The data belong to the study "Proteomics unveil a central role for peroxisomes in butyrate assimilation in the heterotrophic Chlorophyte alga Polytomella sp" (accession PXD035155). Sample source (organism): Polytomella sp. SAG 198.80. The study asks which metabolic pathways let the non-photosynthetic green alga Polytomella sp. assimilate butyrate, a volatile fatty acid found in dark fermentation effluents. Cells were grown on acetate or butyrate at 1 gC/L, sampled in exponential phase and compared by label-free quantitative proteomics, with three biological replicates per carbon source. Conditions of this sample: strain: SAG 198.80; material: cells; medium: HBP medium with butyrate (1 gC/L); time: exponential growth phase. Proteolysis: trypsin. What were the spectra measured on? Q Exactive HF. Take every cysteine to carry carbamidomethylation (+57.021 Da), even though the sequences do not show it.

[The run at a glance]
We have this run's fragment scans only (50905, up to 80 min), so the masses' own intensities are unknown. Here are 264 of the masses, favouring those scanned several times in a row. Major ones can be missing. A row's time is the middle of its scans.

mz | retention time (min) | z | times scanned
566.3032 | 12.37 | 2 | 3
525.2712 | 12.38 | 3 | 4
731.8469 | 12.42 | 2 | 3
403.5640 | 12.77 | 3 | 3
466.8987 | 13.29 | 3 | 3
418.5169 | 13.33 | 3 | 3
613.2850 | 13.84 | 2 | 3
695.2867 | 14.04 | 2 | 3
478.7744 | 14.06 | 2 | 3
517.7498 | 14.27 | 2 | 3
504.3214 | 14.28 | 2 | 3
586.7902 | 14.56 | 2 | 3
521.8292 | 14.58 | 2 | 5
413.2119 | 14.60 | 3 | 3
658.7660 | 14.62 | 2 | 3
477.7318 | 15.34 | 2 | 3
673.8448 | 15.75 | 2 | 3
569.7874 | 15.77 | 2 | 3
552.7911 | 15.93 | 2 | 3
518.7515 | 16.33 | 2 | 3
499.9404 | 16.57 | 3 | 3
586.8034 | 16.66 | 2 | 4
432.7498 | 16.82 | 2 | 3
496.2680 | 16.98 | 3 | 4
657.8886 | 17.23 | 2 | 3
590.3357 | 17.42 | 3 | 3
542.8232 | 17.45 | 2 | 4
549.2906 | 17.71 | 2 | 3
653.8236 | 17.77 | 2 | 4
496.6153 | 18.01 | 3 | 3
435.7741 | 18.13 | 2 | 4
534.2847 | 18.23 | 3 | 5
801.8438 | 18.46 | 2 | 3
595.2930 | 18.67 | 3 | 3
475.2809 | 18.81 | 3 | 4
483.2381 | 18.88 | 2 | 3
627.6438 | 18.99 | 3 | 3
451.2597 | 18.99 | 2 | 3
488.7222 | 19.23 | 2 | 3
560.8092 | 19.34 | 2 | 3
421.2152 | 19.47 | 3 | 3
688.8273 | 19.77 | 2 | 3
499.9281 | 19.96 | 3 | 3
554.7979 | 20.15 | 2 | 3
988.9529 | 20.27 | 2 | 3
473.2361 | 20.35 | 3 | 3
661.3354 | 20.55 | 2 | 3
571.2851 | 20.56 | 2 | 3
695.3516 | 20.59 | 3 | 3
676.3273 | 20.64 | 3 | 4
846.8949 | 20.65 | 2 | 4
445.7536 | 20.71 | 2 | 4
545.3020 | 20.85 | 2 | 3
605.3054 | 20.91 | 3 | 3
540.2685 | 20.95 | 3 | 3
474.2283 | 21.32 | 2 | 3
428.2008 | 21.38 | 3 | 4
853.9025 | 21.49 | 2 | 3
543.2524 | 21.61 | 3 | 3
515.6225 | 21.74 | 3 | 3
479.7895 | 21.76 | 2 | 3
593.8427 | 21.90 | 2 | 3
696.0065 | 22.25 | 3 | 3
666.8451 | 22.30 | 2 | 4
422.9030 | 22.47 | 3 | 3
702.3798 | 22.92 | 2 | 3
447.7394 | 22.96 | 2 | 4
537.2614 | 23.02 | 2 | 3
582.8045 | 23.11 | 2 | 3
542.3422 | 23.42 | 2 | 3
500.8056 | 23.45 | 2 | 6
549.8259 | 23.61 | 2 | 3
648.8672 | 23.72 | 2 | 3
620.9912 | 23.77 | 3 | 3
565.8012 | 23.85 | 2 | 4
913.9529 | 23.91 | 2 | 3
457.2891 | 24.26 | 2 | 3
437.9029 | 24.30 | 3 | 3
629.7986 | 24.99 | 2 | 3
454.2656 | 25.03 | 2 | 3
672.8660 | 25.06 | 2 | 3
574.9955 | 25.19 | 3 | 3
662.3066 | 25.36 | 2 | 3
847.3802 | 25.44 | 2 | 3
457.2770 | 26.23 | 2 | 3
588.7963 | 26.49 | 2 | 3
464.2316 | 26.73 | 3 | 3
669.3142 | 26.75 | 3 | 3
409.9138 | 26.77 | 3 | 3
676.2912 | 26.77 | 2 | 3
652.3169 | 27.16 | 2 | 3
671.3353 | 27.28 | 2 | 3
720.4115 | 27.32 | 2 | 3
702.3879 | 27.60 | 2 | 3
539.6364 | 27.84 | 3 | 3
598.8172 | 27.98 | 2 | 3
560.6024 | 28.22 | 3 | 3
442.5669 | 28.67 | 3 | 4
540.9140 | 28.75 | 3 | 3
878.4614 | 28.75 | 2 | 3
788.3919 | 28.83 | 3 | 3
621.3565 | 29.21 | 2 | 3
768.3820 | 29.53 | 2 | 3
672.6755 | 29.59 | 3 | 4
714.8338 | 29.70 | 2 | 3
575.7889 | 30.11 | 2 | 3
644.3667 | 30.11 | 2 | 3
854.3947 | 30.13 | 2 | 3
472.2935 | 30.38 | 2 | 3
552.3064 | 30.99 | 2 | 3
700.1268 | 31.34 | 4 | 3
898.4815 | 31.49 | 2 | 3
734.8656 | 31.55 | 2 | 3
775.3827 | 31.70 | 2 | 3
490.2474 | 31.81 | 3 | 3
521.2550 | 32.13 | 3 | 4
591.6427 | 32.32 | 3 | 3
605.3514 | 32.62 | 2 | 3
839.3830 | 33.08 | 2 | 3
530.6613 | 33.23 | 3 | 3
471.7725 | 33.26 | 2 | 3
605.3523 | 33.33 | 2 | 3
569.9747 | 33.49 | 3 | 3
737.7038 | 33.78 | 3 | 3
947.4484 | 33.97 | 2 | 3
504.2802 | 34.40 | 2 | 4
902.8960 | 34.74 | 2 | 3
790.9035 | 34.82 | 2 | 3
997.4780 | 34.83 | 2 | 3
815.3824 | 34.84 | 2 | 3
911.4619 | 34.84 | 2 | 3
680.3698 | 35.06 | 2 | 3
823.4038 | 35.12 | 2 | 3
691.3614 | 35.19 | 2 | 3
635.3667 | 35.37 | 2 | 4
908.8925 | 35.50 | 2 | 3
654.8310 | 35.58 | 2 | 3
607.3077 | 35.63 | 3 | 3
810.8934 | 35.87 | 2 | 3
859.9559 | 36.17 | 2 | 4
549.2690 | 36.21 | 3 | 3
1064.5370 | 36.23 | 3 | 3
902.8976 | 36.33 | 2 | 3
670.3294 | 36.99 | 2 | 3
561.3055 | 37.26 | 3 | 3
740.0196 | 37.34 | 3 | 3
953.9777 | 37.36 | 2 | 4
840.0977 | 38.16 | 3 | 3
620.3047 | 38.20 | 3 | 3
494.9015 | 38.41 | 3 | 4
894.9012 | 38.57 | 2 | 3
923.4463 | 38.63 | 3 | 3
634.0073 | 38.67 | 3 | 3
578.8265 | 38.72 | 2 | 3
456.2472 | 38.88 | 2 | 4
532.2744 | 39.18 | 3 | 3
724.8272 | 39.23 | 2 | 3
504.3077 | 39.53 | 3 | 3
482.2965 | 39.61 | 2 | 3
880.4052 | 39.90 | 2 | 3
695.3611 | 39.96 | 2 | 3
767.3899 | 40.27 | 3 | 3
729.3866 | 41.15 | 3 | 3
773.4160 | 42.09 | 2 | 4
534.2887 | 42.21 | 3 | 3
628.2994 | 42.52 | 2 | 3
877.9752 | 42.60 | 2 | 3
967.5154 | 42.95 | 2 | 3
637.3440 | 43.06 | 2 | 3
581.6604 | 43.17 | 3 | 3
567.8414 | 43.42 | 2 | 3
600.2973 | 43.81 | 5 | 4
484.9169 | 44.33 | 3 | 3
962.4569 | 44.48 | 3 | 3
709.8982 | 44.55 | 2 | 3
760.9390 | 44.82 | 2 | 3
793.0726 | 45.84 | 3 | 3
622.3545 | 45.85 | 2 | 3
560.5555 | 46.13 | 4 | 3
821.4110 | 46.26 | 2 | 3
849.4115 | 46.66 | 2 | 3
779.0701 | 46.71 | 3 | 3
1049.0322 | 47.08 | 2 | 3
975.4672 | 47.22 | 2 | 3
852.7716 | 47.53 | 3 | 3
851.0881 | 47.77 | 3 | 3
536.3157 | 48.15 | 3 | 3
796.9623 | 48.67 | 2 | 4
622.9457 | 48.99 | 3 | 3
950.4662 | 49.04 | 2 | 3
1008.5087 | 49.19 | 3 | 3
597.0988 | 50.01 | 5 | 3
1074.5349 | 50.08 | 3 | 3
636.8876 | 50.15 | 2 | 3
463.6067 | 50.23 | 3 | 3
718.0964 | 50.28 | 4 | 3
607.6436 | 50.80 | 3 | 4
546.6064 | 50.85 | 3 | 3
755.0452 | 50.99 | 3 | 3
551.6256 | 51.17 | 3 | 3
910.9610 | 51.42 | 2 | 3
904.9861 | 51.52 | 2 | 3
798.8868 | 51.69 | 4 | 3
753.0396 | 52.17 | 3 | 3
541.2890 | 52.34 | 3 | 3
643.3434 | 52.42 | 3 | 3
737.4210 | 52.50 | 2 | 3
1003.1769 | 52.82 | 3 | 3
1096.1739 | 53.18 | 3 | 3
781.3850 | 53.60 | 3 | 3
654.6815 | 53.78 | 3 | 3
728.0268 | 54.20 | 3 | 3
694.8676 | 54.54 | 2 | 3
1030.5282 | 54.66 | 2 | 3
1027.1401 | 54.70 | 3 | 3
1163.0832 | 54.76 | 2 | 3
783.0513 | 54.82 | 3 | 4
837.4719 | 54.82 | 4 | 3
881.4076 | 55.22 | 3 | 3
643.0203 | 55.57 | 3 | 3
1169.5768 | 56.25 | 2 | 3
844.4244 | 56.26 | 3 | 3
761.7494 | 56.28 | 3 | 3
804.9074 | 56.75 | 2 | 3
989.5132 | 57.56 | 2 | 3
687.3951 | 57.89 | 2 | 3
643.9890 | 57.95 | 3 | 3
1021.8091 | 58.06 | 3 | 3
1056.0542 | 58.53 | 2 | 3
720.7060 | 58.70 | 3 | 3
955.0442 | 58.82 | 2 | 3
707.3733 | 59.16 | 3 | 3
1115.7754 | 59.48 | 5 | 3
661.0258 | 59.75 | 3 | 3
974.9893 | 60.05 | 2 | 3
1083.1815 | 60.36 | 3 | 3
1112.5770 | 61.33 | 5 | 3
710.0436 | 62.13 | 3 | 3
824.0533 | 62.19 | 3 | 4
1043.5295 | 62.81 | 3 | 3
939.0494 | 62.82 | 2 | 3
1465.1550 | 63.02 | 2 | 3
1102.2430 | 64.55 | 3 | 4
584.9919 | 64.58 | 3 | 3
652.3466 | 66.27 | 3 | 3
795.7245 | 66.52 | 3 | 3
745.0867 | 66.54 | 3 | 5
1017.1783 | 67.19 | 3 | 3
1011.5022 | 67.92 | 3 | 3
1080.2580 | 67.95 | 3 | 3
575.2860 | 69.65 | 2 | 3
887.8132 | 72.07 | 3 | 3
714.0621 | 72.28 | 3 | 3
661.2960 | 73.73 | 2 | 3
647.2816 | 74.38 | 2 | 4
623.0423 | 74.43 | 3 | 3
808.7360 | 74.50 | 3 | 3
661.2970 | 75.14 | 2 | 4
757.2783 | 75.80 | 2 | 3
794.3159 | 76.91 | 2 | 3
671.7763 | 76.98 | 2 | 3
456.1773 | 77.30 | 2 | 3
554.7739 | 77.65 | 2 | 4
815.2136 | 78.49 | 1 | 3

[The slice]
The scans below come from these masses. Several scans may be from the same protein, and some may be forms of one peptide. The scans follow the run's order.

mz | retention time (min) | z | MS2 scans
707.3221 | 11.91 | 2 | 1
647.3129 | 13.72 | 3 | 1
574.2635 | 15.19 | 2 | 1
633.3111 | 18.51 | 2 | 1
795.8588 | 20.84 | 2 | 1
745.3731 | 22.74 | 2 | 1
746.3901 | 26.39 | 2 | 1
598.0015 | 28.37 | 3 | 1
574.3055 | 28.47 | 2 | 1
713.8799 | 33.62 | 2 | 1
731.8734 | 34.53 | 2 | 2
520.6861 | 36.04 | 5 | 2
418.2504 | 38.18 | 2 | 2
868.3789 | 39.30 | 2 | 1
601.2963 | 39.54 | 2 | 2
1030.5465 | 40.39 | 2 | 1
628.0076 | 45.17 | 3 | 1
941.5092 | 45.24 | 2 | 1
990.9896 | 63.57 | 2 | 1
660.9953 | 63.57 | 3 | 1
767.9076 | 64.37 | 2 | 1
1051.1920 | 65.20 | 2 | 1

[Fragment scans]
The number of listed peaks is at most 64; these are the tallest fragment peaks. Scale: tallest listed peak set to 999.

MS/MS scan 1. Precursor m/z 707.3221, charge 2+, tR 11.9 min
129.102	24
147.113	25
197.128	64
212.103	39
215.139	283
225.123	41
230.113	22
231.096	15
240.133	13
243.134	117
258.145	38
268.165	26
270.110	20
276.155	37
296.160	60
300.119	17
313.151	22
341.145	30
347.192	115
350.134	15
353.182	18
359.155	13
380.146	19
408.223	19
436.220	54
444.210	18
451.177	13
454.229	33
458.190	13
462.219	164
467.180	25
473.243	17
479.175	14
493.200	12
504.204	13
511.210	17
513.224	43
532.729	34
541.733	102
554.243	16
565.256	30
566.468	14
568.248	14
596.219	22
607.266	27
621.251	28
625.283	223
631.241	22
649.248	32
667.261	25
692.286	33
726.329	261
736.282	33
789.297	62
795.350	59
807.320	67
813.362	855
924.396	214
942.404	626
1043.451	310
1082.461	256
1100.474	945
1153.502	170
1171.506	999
Best candidate: ELAGTESTYDAEK - 0.99
Protein: Uncharacterized protein (PPAR00522_LOCUS17407, A0A7S0VAL2, Polytomella parva)
Peak assignments: 129.102: y(1)-18 | 147.113: y(1) | 212.103: int. AGT-18 | 215.139: a(2) | 225.123: b(2)-18 | 230.113: int. AGT | 231.096: int. TE | 243.134: b(2) | 258.145: y(2)-18 | 276.155: y(2) | 296.160: b(3)-18 | 347.192: y(3) | 350.134: int. YDA | 353.182: b(4)-18 | 359.155: int. AGTE | 380.146: int. TYD | 444.210: y(4)-18 | 454.229: b(5)-18 | 462.219: y(4) | 467.180: int. STYD | 479.175: int. YDAE | 513.224: y(9)-18^2 | 541.733: y(10)-18^2 | 607.266: y(5)-18 | 625.283: y(5) | 726.329: y(6) | 795.350: y(7)-18 | 813.362: y(7) | 924.396: y(8)-18 | 942.404: y(8) | 1043.451: y(9) | 1082.461: y(10)-18 | 1100.474: y(10) | 1153.502: y(11)-18 | 1171.506: y(11)

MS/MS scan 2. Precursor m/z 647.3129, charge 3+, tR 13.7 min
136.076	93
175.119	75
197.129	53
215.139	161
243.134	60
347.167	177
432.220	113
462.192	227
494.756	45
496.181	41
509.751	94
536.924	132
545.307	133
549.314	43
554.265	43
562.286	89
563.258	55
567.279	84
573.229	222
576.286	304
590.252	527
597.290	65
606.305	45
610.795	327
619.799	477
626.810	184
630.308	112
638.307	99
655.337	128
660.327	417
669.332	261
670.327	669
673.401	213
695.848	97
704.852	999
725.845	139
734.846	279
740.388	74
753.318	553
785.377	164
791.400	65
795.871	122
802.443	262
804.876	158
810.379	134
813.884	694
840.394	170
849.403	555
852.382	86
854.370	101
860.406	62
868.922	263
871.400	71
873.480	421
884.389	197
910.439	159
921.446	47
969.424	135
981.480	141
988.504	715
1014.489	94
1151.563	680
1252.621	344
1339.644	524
Compared with scan 1, the neutral mass is about 526.29 Da heavier. Shared peaks include that scan's b(2). Moved by the same mass: that scan's y(1) to 673.401 (y(5) here), y(2) to 802.443 (y(6) here), y(3) to 873.480 (y(7) here), y(4) to 988.504 (y(8) here), y(5) to 1151.563 (y(9) here).
Best candidate: ELAGTESTYDAEKIQER - 0.99
Protein: Uncharacterized protein (PPAR00522_LOCUS17407, A0A7S0VAL2, Polytomella parva)
Peak assignments: 136.076: immonium Y | 175.119: y(1) | 215.139: a(2) | 243.134: b(2) | 432.220: y(3) | 494.756: y(8)^2 | 545.307: y(4) | 567.279: y(9)-18^2 | 576.286: y(9)^2 | 626.810: y(10)^2 | 670.327: y(11)^2 | 673.401: y(5) | 725.845: y(12)-18^2 | 734.846: y(12)^2 | 785.377: y(13)^2 | 802.443: y(6) | 804.876: y(14)-18^2 | 810.379: b(15)-17^2 | 813.884: y(14)^2 | 840.394: y(15)-18^2 | 849.403: y(15)^2 | 873.480: y(7) | 988.504: y(8) | 1151.563: y(9) | 1252.621: y(10) | 1339.644: y(11)

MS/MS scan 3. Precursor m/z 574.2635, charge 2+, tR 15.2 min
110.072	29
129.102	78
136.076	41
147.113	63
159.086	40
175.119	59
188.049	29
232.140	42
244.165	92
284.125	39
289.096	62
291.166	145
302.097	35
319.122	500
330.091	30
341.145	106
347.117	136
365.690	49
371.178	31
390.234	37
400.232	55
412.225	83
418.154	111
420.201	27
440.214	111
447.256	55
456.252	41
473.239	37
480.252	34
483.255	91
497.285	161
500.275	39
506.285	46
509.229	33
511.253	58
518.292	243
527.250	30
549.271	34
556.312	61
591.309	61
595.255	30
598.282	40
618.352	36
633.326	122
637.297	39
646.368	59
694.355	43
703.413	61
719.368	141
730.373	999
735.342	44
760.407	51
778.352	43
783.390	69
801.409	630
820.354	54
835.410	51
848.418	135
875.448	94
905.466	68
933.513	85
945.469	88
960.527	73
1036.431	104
Best candidate: CWAPDAGVSGK - 0.99
Protein: arginine--tRNA ligase (PPAR00522_LOCUS6574, A0A6U0UU46, Polytomella parva)
Peak assignments: 129.102: y(1)-18 | 147.113: y(1) | 284.125: int. APD | 291.166: y(3) | 319.122: a(2) | 341.145: int. PDAG | 347.117: b(2) | 365.690: y(8)^2 | 390.234: y(4) | 418.154: b(3) | 440.214: int. PDAGV | 447.256: y(5) | 518.292: y(6) | 633.326: y(7) | 730.373: y(8) | 801.409: y(9)

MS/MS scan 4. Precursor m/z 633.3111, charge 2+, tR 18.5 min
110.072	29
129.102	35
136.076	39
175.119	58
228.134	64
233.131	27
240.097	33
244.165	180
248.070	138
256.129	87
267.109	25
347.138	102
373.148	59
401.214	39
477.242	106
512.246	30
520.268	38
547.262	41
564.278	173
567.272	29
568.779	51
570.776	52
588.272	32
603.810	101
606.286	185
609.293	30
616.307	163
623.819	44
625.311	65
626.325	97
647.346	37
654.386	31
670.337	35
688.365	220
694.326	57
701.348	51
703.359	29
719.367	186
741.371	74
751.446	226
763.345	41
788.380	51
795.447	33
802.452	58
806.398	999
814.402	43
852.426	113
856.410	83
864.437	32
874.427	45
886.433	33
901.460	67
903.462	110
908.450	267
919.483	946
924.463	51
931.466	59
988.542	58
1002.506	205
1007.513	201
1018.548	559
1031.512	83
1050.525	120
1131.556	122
Best candidate: SCVLSIETSNR - 0.99
Protein: Uncharacterized protein (PPAR00522_LOCUS17407, A0A7S0VAL2, Polytomella parva)
Peak assignments: 175.119: y(1) | 248.070: b(2) | 347.138: b(3) | 477.242: y(4) | 588.272: y(5)-18 | 606.286: y(5) | 719.367: y(6) | 806.398: y(7) | 919.483: y(8) | 1018.548: y(9)

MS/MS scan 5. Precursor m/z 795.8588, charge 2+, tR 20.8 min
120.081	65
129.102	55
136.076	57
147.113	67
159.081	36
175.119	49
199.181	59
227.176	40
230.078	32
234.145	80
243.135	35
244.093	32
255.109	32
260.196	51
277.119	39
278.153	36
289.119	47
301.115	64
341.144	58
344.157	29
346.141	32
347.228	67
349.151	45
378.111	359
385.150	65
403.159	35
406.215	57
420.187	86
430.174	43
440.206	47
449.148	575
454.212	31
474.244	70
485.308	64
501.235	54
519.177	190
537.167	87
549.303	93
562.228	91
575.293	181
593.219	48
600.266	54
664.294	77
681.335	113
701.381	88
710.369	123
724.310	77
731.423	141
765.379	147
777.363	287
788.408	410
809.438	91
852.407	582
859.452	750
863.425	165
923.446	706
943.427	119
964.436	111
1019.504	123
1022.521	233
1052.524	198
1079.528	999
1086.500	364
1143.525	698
Best candidate: ADGGFGYASTDM[Oxidation]AALK - 0.99
Protein: arginine--tRNA ligase (PPAR00522_LOCUS6574, A0A6U0UU46, Polytomella parva)
Peak assignments: 120.081: immonium F | 129.102: y(1)-18 | 136.076: immonium Y | 147.113: y(1) | 230.078: int. DGG | 244.093: b(3) | 260.196: y(2) | 301.115: b(4) | 430.174: b(5)-18 | 485.308: y(5)-64 | 549.303: y(5) | 701.381: y(7)-64 | 765.379: y(7) | 788.408: y(8)-64 | 852.407: y(8) | 859.452: y(9)-64 | 923.446: y(9) | 1079.528: y(11)-64 | 1086.500: y(10) | 1143.525: y(11)

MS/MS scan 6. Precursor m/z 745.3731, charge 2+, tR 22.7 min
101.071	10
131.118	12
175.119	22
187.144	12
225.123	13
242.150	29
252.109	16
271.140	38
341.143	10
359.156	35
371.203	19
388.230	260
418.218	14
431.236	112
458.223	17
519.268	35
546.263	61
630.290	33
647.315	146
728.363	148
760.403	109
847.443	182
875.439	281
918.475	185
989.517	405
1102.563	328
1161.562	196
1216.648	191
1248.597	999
Best candidate: LQSGDAASLQTWGR - 0.99
Protein: arginine--tRNA ligase (PPAR00522_LOCUS6574, A0A6U0UU46, Polytomella parva)
Peak assignments: 101.071: immonium Q | 175.119: y(1) | 225.123: b(2)-17 | 242.150: b(2) | 418.218: y(3) | 519.268: y(4) | 760.403: y(6) | 847.443: y(7) | 918.475: y(8) | 989.517: y(9) | 1161.562: y(11) | 1248.597: y(12)

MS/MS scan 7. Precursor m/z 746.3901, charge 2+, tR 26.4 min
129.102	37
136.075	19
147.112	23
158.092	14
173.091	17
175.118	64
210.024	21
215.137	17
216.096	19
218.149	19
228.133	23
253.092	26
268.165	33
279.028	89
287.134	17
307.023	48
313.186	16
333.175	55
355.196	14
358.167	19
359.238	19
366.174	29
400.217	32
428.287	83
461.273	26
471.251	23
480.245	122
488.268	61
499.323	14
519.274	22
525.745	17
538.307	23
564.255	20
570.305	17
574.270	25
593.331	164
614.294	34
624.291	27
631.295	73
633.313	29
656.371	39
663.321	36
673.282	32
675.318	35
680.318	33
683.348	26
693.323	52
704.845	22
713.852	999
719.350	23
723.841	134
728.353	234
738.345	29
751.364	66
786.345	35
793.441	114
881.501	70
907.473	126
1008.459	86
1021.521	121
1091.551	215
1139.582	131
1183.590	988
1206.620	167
Best candidate: ATINANNTVLFADK - 0.99
Protein: Uncharacterized protein (PPAR00522_LOCUS17407, A0A7S0VAL2, Polytomella parva)
Peak assignments: 129.102: y(1)-18 | 147.112: y(1) | 173.091: b(2) | 268.165: b(3)-18 | 333.175: y(3) | 400.217: b(4) | 471.251: b(5) | 480.245: y(4) | 593.331: y(5) | 793.441: y(7) | 907.473: y(8) | 1021.521: y(9) | 1206.620: y(11)

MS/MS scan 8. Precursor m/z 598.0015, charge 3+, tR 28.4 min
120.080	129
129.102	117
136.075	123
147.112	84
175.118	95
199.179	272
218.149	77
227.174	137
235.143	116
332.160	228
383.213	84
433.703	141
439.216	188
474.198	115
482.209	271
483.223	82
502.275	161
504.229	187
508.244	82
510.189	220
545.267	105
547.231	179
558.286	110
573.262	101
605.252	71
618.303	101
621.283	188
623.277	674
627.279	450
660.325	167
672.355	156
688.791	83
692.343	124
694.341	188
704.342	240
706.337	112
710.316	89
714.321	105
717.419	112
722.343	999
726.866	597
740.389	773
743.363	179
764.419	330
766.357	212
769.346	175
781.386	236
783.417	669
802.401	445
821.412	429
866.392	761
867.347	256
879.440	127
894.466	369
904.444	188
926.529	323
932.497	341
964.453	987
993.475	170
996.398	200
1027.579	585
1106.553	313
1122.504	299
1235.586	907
Best candidate: unassigned

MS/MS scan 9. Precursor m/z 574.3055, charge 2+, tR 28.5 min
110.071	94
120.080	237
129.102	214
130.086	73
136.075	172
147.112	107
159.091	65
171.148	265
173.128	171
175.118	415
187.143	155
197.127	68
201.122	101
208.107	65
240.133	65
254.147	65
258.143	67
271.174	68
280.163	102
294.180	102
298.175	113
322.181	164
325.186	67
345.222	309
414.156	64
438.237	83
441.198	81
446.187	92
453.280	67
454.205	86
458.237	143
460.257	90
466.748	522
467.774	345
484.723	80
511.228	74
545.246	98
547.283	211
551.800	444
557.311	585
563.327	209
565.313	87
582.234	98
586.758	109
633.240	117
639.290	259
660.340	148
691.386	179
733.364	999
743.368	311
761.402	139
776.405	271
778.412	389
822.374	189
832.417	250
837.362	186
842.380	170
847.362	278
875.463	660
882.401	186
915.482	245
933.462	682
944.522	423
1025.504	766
Best candidate: LTTVWSDGIR - 0.99
Protein: DUF7781 domain-containing protein (PPAR00522_LOCUS7582, A0A7S0UTK9, Polytomella parva)
Peak assignments: 159.091: immonium W | 175.118: y(1) | 187.143: a(2) | 197.127: b(2)-18 | 271.174: y(2)-17 | 298.175: b(3)-18 | 345.222: y(3) | 458.237: y(8)-18^2 | 460.257: y(4) | 547.283: y(5) | 565.313: precursor-18^2 | 733.364: y(6) | 832.417: y(7) | 915.482: y(8)-18 | 933.462: y(8)

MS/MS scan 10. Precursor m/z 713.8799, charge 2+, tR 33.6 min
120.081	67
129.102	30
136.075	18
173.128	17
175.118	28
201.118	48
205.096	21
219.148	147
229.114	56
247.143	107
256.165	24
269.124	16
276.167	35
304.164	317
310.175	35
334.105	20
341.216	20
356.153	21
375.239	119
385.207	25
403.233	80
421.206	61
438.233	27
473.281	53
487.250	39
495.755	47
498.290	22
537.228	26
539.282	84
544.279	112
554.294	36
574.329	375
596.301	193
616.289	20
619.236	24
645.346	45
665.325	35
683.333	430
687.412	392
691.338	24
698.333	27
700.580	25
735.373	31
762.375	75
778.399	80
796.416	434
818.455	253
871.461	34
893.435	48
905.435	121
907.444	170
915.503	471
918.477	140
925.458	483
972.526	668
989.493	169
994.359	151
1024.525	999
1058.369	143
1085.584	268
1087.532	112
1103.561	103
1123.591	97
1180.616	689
Best candidate: VFGVVELSGTQYK - 0.99
Protein: Large ribosomal subunit protein bL21m (PPAR00522_LOCUS7026, A0A7S0USA9, Polytomella parva)
Peak assignments: 120.081: immonium F | 129.102: y(1)-18 | 136.075: immonium Y | 205.096: int. FG | 219.148: a(2) | 247.143: b(2) | 256.165: int. GVV | 276.167: a(3) | 304.164: b(3) | 310.175: y(2) | 375.239: a(4) | 385.207: int. GVVE | 403.233: b(4) | 421.206: y(3)-17 | 438.233: y(3) | 539.282: y(4) | 596.301: y(5) | 665.325: y(6)-18 | 683.333: y(6) | 778.399: y(7)-18 | 796.416: y(7) | 907.444: y(8)-18 | 925.458: y(8) | 1024.525: y(9) | 1123.591: y(10) | 1180.616: y(11)

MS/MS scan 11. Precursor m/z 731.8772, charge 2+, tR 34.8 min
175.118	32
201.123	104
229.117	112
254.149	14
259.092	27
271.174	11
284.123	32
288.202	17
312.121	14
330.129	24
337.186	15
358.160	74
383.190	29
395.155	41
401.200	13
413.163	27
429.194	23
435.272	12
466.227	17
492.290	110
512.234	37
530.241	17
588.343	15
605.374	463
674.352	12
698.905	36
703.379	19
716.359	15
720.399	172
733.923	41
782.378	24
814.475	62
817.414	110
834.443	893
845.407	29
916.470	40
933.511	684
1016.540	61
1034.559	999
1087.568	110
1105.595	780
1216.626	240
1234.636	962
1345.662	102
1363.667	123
Best candidate: VEEATVNDLGFIR - 0.99
Protein: Uncharacterized protein (PPAR00522_LOCUS17407, A0A7S0VAL2, Polytomella parva)
Peak assignments: 175.118: y(1) | 201.123: a(2) | 229.117: b(2) | 259.092: int. EE | 271.174: y(2)-17 | 288.202: y(2) | 330.129: int. EEA | 358.160: b(3) | 401.200: a(4) | 429.194: b(4) | 435.272: y(3) | 492.290: y(4) | 512.234: b(5)-18 | 530.241: b(5) | 588.343: y(5)-17 | 605.374: y(5) | 703.379: y(6)-17 | 720.399: y(6) | 817.414: y(7)-17 | 834.443: y(7) | 933.511: y(8) | 1016.540: y(9)-18 | 1034.559: y(9) | 1105.595: y(10) | 1216.626: y(11)-18 | 1234.636: y(11) | 1345.662: y(12)-18 | 1363.667: y(12)

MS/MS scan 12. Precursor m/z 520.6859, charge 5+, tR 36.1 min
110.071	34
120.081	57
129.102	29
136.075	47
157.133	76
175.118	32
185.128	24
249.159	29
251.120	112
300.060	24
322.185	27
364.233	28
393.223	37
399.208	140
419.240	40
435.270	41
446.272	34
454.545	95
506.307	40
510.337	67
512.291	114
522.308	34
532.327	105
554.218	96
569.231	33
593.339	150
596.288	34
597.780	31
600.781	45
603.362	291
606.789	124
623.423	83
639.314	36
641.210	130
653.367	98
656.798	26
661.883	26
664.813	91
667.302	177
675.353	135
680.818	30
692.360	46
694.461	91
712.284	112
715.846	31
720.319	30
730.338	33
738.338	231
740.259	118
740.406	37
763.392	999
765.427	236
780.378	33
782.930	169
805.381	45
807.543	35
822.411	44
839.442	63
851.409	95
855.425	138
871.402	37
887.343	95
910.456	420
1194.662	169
Best candidate: ALAETHDIALGNAKEEELALHLIK - 0.90
Protein: arginine--tRNA ligase (PPAR00522_LOCUS6574, A0A6U0UU46, Polytomella parva)
Peak assignments: 110.071: immonium H | 129.102: y(1)-18 | 157.133: a(2) | 185.128: b(2) | 510.337: y(4) | 623.423: y(5) | 639.314: b(13)^2 | 653.367: y(11)-17^2 | 661.883: y(11)^2 | 694.461: y(6) | 720.319: b(7)-18 | 738.338: b(7) | 782.930: y(14)^2 | 807.543: y(7) | 851.409: b(8) | 1194.662: y(10)

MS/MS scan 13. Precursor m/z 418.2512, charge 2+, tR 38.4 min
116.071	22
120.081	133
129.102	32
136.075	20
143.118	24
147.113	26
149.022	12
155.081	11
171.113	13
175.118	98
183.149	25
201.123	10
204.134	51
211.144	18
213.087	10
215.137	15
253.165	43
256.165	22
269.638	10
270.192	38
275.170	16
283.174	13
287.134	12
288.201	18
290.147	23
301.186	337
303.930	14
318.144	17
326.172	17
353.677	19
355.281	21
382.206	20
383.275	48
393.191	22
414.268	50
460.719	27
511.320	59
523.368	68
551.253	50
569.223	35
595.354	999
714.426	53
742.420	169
Best candidate: none found
Some peaks fit a peptide that may have been co-isolated: LRLPDFPLPGK/3 at m/z 418.25, with 147.113: y(1) | 204.134: y(2) | 270.192: b(2) | 301.186: y(3) | 383.275: b(3) | 414.268: y(4) | 511.320: y(5) | 595.354: b(5) | 742.420: b(6)

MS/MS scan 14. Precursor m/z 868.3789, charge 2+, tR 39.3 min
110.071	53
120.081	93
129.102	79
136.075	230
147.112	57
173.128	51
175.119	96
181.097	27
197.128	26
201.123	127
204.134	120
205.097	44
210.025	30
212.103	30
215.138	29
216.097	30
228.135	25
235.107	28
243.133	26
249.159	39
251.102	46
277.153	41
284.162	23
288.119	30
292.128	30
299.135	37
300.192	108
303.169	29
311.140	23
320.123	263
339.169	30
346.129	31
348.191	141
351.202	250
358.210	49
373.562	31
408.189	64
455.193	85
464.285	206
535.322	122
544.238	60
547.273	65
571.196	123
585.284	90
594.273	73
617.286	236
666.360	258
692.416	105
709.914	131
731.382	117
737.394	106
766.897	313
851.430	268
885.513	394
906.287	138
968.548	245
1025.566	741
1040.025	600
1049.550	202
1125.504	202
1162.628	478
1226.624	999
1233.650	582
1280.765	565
Best candidate: FGDYQCNNAMALFGK - 0.99
Protein: arginine--tRNA ligase (PPAR00522_LOCUS6574, A0A6U0UU46, Polytomella parva)
Peak assignments: 120.081: immonium F | 129.102: y(1)-18 | 136.075: immonium Y | 147.112: y(1) | 204.134: y(2) | 205.097: b(2) | 292.128: a(3) | 320.123: b(3) | 351.202: y(3) | 464.285: y(4) | 535.322: y(5) | 666.360: y(6) | 737.394: y(7) | 1125.504: y(10)

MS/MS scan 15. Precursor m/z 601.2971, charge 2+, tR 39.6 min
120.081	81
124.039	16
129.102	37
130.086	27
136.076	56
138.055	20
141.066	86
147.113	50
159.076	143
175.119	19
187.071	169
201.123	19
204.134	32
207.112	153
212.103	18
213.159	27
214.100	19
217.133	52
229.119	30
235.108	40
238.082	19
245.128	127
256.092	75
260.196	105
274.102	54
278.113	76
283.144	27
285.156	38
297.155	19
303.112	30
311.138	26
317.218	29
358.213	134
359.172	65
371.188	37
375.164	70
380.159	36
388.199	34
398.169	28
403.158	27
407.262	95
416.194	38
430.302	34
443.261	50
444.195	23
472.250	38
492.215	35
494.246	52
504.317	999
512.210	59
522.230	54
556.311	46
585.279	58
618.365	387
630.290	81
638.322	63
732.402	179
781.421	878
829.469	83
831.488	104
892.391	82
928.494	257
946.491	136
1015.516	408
Best candidate: GESFYNPFLK - 0.99
Protein: arginine--tRNA ligase (PPAR00522_LOCUS6574, A0A6U0UU46, Polytomella parva)
Peak assignments: 120.081: immonium F | 129.102: y(1)-18 | 130.086: y(1)-17 | 136.076: immonium Y | 147.113: y(1) | 159.076: a(2) | 187.071: b(2) | 207.112: int. SF-28 | 212.103: int. NP | 217.133: int. PF-28 | 235.108: int. SF | 245.128: int. PF | 256.092: b(3)-18 | 260.196: y(2) | 274.102: b(3) | 278.113: int. YN | 283.144: int. FY-28 | 311.138: int. FY | 358.213: int. PFL | 359.172: int. NPF | 375.164: int. YNP | 380.159: int. SFY-18 | 398.169: int. SFY | 403.158: b(4)-18 | 407.262: y(3) | 504.317: y(4) | 512.210: int. SFYN | 522.230: int. FYNP | 618.365: y(5) | 781.421: y(6) | 928.494: y(7) | 1015.516: y(8)

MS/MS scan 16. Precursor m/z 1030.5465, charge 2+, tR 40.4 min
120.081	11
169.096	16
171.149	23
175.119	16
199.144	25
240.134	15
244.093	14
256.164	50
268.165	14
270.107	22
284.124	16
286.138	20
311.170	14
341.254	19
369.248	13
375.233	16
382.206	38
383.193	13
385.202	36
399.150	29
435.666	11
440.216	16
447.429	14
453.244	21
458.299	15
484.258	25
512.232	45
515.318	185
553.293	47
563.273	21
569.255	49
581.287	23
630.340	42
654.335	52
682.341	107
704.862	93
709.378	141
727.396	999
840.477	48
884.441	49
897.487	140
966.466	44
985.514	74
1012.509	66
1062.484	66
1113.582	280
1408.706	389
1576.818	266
Best candidate: VVGIDPAPGDELGIPN[Deamidated]GPTIK - 0.99
Protein: Large ribosomal subunit protein bL21m (PPAR00522_LOCUS7026, A0A7S0USA9, Polytomella parva)
Peak assignments: 169.096: int. PA | 171.149: a(2) | 199.144: b(2) | 256.164: b(3) | 268.165: int. GIP | 270.107: int. PGD | 284.124: int. DPA | 286.138: int. GID | 341.254: a(4) | 369.248: b(4) | 383.193: int. GIDP | 399.150: int. PGDE | 458.299: y(4) | 512.232: int. PGDEL | 515.318: y(5) | 569.255: int. PGDELG | 581.287: int. PN[Deamidated]GPTI | 630.340: y(6) | 704.862: y(14)^2 | 709.378: y(7)-18 | 727.396: y(7) | 840.477: y(8) | 897.487: y(9) | 1408.706: y(14) | 1576.818: y(16)

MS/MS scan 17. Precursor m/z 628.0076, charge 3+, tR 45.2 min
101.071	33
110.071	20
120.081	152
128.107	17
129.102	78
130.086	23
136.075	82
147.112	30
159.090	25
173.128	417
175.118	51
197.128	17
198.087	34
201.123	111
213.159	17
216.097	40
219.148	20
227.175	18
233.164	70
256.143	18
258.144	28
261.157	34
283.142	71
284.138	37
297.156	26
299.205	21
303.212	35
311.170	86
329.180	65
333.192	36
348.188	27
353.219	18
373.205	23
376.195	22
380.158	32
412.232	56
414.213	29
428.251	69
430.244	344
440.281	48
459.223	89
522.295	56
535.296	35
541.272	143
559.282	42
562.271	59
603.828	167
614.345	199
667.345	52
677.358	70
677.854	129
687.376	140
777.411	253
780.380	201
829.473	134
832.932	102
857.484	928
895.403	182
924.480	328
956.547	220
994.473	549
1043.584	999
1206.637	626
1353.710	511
Best candidate: TVQSIFYSVGLKEPWK - 0.99
Protein: Uncharacterized protein (PPAR00522_LOCUS2474, A0A7S0YAP9, Polytomella parva)
Peak assignments: 101.071: immonium Q | 120.081: immonium F | 129.102: y(1)-18 | 130.086: y(1)-17 | 136.075: immonium Y | 147.112: y(1) | 159.090: immonium W | 173.128: a(2) | 198.087: int. QS-18 | 201.123: b(2) | 216.097: int. QS | 233.164: int. IF-28 | 256.143: int. PW-28 | 258.144: int. KE | 261.157: int. IF | 284.138: int. PW | 299.205: int. GLK | 311.170: b(3)-18 | 329.180: b(3) | 333.192: y(2) | 348.188: int. SIF | 412.232: y(3)-18 | 428.251: int. VQSI | 430.244: y(3) | 522.295: y(9)^2 | 541.272: y(4)-18 | 559.282: y(4) | 603.828: y(10)^2 | 677.358: y(11)^2 | 687.376: y(5) | 777.411: y(13)^2 | 832.932: y(14)-17^2 | 857.484: y(7) | 956.547: y(8) | 1043.584: y(9) | 1206.637: y(10) | 1353.710: y(11)

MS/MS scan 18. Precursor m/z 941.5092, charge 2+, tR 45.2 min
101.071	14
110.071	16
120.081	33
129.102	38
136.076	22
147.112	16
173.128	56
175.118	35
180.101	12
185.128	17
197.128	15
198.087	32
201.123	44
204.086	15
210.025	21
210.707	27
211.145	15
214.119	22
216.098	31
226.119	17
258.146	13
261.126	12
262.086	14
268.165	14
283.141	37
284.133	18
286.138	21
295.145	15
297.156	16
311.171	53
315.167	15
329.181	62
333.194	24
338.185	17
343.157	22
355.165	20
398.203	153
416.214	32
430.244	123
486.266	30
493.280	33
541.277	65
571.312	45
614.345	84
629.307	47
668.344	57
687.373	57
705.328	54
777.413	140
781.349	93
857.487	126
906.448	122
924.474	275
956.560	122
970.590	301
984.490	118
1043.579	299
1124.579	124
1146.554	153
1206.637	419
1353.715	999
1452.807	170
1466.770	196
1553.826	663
The same neutral mass as scan 17, in a different charge state and at about the same time. The peaks in common include scan 17's y(3), y(5), y(7), y(8), y(9), y(10), y(11) and y(13)^2.
Best candidate: TVQSIFYSVGLKEPWK - 0.99
Protein: Uncharacterized protein (PPAR00522_LOCUS2474, A0A7S0YAP9, Polytomella parva)
Peak assignments: 101.071: immonium Q | 120.081: immonium F | 129.102: y(1)-18 | 136.076: immonium Y | 147.112: y(1) | 173.128: a(2) | 198.087: int. QS-18 | 201.123: b(2) | 216.098: int. QS | 258.146: int. KE | 297.156: int. VQS-18 | 311.171: b(3)-18 | 315.167: int. VQS | 329.181: b(3) | 333.194: y(2) | 398.203: b(4)-18 | 416.214: b(4) | 430.244: y(3) | 541.277: y(4)-18 | 687.373: y(5) | 777.413: y(13)^2 | 857.487: y(7) | 956.560: y(8) | 1043.579: y(9) | 1206.637: y(10) | 1353.715: y(11) | 1553.826: y(13)

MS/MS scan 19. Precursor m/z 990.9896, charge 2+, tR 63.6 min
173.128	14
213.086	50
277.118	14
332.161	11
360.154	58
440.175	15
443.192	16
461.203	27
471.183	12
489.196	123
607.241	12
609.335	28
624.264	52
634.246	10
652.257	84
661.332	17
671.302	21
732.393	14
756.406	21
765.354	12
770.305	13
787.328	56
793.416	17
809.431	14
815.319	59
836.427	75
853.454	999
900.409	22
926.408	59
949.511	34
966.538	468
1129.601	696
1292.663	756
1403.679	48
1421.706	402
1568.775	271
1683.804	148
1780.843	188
Best candidate: SLPDFEYYLPFGLTYR - 0.99
Protein: Uncharacterized protein (PPAR00522_LOCUS2474, A0A7S0YAP9, Polytomella parva)
Peak assignments: 173.128: a(2) | 213.086: int. PD | 277.118: int. FE | 360.154: int. PDF | 489.196: int. PDFE | 609.335: y(5) | 652.257: int. PDFEY | 671.302: b(6)-18 | 756.406: y(6) | 815.319: int. PDFEYY | 836.427: y(7)-17 | 853.454: y(7) | 949.511: y(8)-17 | 966.538: y(8) | 1129.601: y(9) | 1292.663: y(10) | 1421.706: y(11) | 1568.775: y(12) | 1683.804: y(13) | 1780.843: y(14)

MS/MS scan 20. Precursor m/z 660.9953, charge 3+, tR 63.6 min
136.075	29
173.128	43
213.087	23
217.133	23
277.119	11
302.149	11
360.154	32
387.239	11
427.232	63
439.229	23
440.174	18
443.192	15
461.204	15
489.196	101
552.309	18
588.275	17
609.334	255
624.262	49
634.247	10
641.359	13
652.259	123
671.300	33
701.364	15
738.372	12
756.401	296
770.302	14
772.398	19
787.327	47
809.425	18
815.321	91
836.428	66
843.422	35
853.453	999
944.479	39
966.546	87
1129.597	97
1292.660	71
The same neutral mass as scan 19, in a different charge state and at about the same time. Recurring here: scan 19's y(5), y(6), y(7), y(8), y(9) and y(10).
Best candidate: SLPDFEYYLPFGLTYR - 0.99
Protein: Uncharacterized protein (PPAR00522_LOCUS2474, A0A7S0YAP9, Polytomella parva)
Peak assignments: 136.075: immonium Y | 173.128: a(2) | 213.087: int. PD | 277.119: int. FE | 302.149: int. PFG | 360.154: int. PDF | 427.232: y(7)^2 | 439.229: y(3) | 489.196: int. PDFE | 552.309: y(4) | 609.334: y(5) | 652.259: int. PDFEY | 671.300: b(6)-18 | 756.401: y(6) | 815.321: int. PDFEYY | 836.428: y(7)-17 | 853.453: y(7) | 966.546: y(8) | 1129.597: y(9) | 1292.660: y(10)

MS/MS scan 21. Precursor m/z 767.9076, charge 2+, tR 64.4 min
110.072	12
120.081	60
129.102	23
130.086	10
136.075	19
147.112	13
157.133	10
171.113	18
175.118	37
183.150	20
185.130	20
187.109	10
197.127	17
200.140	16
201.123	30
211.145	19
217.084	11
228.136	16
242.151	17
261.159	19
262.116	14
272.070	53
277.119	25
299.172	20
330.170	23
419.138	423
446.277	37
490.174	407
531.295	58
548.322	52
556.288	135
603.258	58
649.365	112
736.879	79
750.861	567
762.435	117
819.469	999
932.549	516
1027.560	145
Best candidate: [Gln->pyro-Glu]-QCFALLGITPLYR - 0.99
Protein: arginine--tRNA ligase (PPAR00522_LOCUS6574, A0A6U0UU46, Polytomella parva)
Peak assignments: 120.081: immonium F | 136.075: immonium Y | 157.133: int. AL-28 | 171.113: int. LG | 175.118: y(1) | 183.150: int. PL-28 | 185.130: int. AL | 211.145: int. PL | 272.070: b(2) | 419.138: b(3) | 490.174: b(4) | 531.295: y(4)-17 | 548.322: y(4) | 603.258: b(5) | 649.365: y(5) | 819.469: y(7) | 932.549: y(8)

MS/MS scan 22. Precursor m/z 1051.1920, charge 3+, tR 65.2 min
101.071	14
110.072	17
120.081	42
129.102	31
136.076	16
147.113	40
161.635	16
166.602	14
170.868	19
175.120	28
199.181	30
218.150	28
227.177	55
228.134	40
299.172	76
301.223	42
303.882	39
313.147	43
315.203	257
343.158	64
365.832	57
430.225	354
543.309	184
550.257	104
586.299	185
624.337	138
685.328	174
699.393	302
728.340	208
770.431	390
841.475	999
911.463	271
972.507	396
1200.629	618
Best candidate: LLGQPFSVGYNAMTDEVQDLMAAGVIDPAK isolated at M+1 - 0.85; or another sequence or form - 0.15
Protein: Uncharacterized protein (PPAR00522_LOCUS17407, A0A7S0VAL2, Polytomella parva)
Peak assignments: 101.071: immonium Q | 120.081: immonium F | 129.102: y(1)-18 | 136.076: immonium Y | 147.113: y(1) | 199.181: a(2) | 218.150: y(2) | 227.177: b(2) | 228.134: int. VQ | 299.172: int. LGQ | 315.203: y(3) | 343.158: int. VQD | 430.225: y(4) | 543.309: y(5) | 699.393: y(7) | 770.431: y(8) | 841.475: y(9) | 972.507: y(10) | 1200.629: y(12)

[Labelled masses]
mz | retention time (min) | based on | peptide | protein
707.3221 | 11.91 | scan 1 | ELAGTESTYDAEK | Uncharacterized protein (A0A7S0VAL2)
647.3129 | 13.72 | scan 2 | ELAGTESTYDAEKIQER | Uncharacterized protein (A0A7S0VAL2)
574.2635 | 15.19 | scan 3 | CWAPDAGVSGK | arginine--tRNA ligase (A0A6U0UU46)
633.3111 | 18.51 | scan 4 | SCVLSIETSNR | Uncharacterized protein (A0A7S0VAL2)
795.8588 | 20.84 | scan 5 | ADGGFGYASTDM[Oxidation]AALK | arginine--tRNA ligase (A0A6U0UU46)
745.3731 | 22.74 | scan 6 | LQSGDAASLQTWGR | arginine--tRNA ligase (A0A6U0UU46)
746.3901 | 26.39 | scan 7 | ATINANNTVLFADK | Uncharacterized protein (A0A7S0VAL2)
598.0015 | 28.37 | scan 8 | not assigned | -
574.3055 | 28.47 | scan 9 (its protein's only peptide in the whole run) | LTTVWSDGIR | DUF7781 domain-containing protein (A0A7S0UTK9) (rests on one peptide)
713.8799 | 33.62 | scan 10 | VFGVVELSGTQYK | Large ribosomal subunit protein bL21m (A0A7S0USA9)
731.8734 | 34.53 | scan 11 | VEEATVNDLGFIR | Uncharacterized protein (A0A7S0VAL2)
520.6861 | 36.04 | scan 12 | ALAETHDIALGNAKEEELALHLIK | arginine--tRNA ligase (A0A6U0UU46)
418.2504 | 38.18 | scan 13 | not assigned | -
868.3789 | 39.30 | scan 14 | FGDYQCNNAMALFGK | arginine--tRNA ligase (A0A6U0UU46)
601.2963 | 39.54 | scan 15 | GESFYNPFLK | arginine--tRNA ligase (A0A6U0UU46)
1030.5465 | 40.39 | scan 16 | VVGIDPAPGDELGIPN[Deamidated]GPTIK | Large ribosomal subunit protein bL21m (A0A7S0USA9)
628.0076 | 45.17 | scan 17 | TVQSIFYSVGLKEPWK | Uncharacterized protein (A0A7S0YAP9)
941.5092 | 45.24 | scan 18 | TVQSIFYSVGLKEPWK | Uncharacterized protein (A0A7S0YAP9)
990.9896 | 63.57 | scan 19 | SLPDFEYYLPFGLTYR | Uncharacterized protein (A0A7S0YAP9)
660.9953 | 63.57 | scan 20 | SLPDFEYYLPFGLTYR | Uncharacterized protein (A0A7S0YAP9)
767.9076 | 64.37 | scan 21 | [Gln->pyro-Glu]-QCFALLGITPLYR | arginine--tRNA ligase (A0A6U0UU46)
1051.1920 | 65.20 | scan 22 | LLGQPFSVGYNAMTDEVQDLMAAGVIDPAK isolated at M+1 | Uncharacterized protein (A0A7S0VAL2)

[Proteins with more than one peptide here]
- Scans 1, 2, 4, 7, 11 and 22: 6 peptides of Uncharacterized protein (PPAR00522_LOCUS17407, A0A7S0VAL2, Polytomella parva). These scans cover residues 196-206, 333-345, 347-360, 376-392 and 496-525 of its 580 residues.
- Scans 3, 5, 6, 12, 14, 15 and 21: 7 peptides of arginine--tRNA ligase (PPAR00522_LOCUS6574, A0A6U0UU46, Polytomella parva). These scans cover residues 43-57, 120-130, 234-247, 271-280, 315-330, 497-520 and 579-591 of its 592 residues.
- Scans 10 and 16: 2 peptides of Large ribosomal subunit protein bL21m (PPAR00522_LOCUS7026, A0A7S0USA9, Polytomella parva). These scans cover residues 169-181 and 270-290 of its 293 residues.
- Scans 17, 18, 19 and 20: 2 peptides of Uncharacterized protein (PPAR00522_LOCUS2474, A0A7S0YAP9, Polytomella parva). These scans cover residues 7-22 and 28-43 of its 121 residues.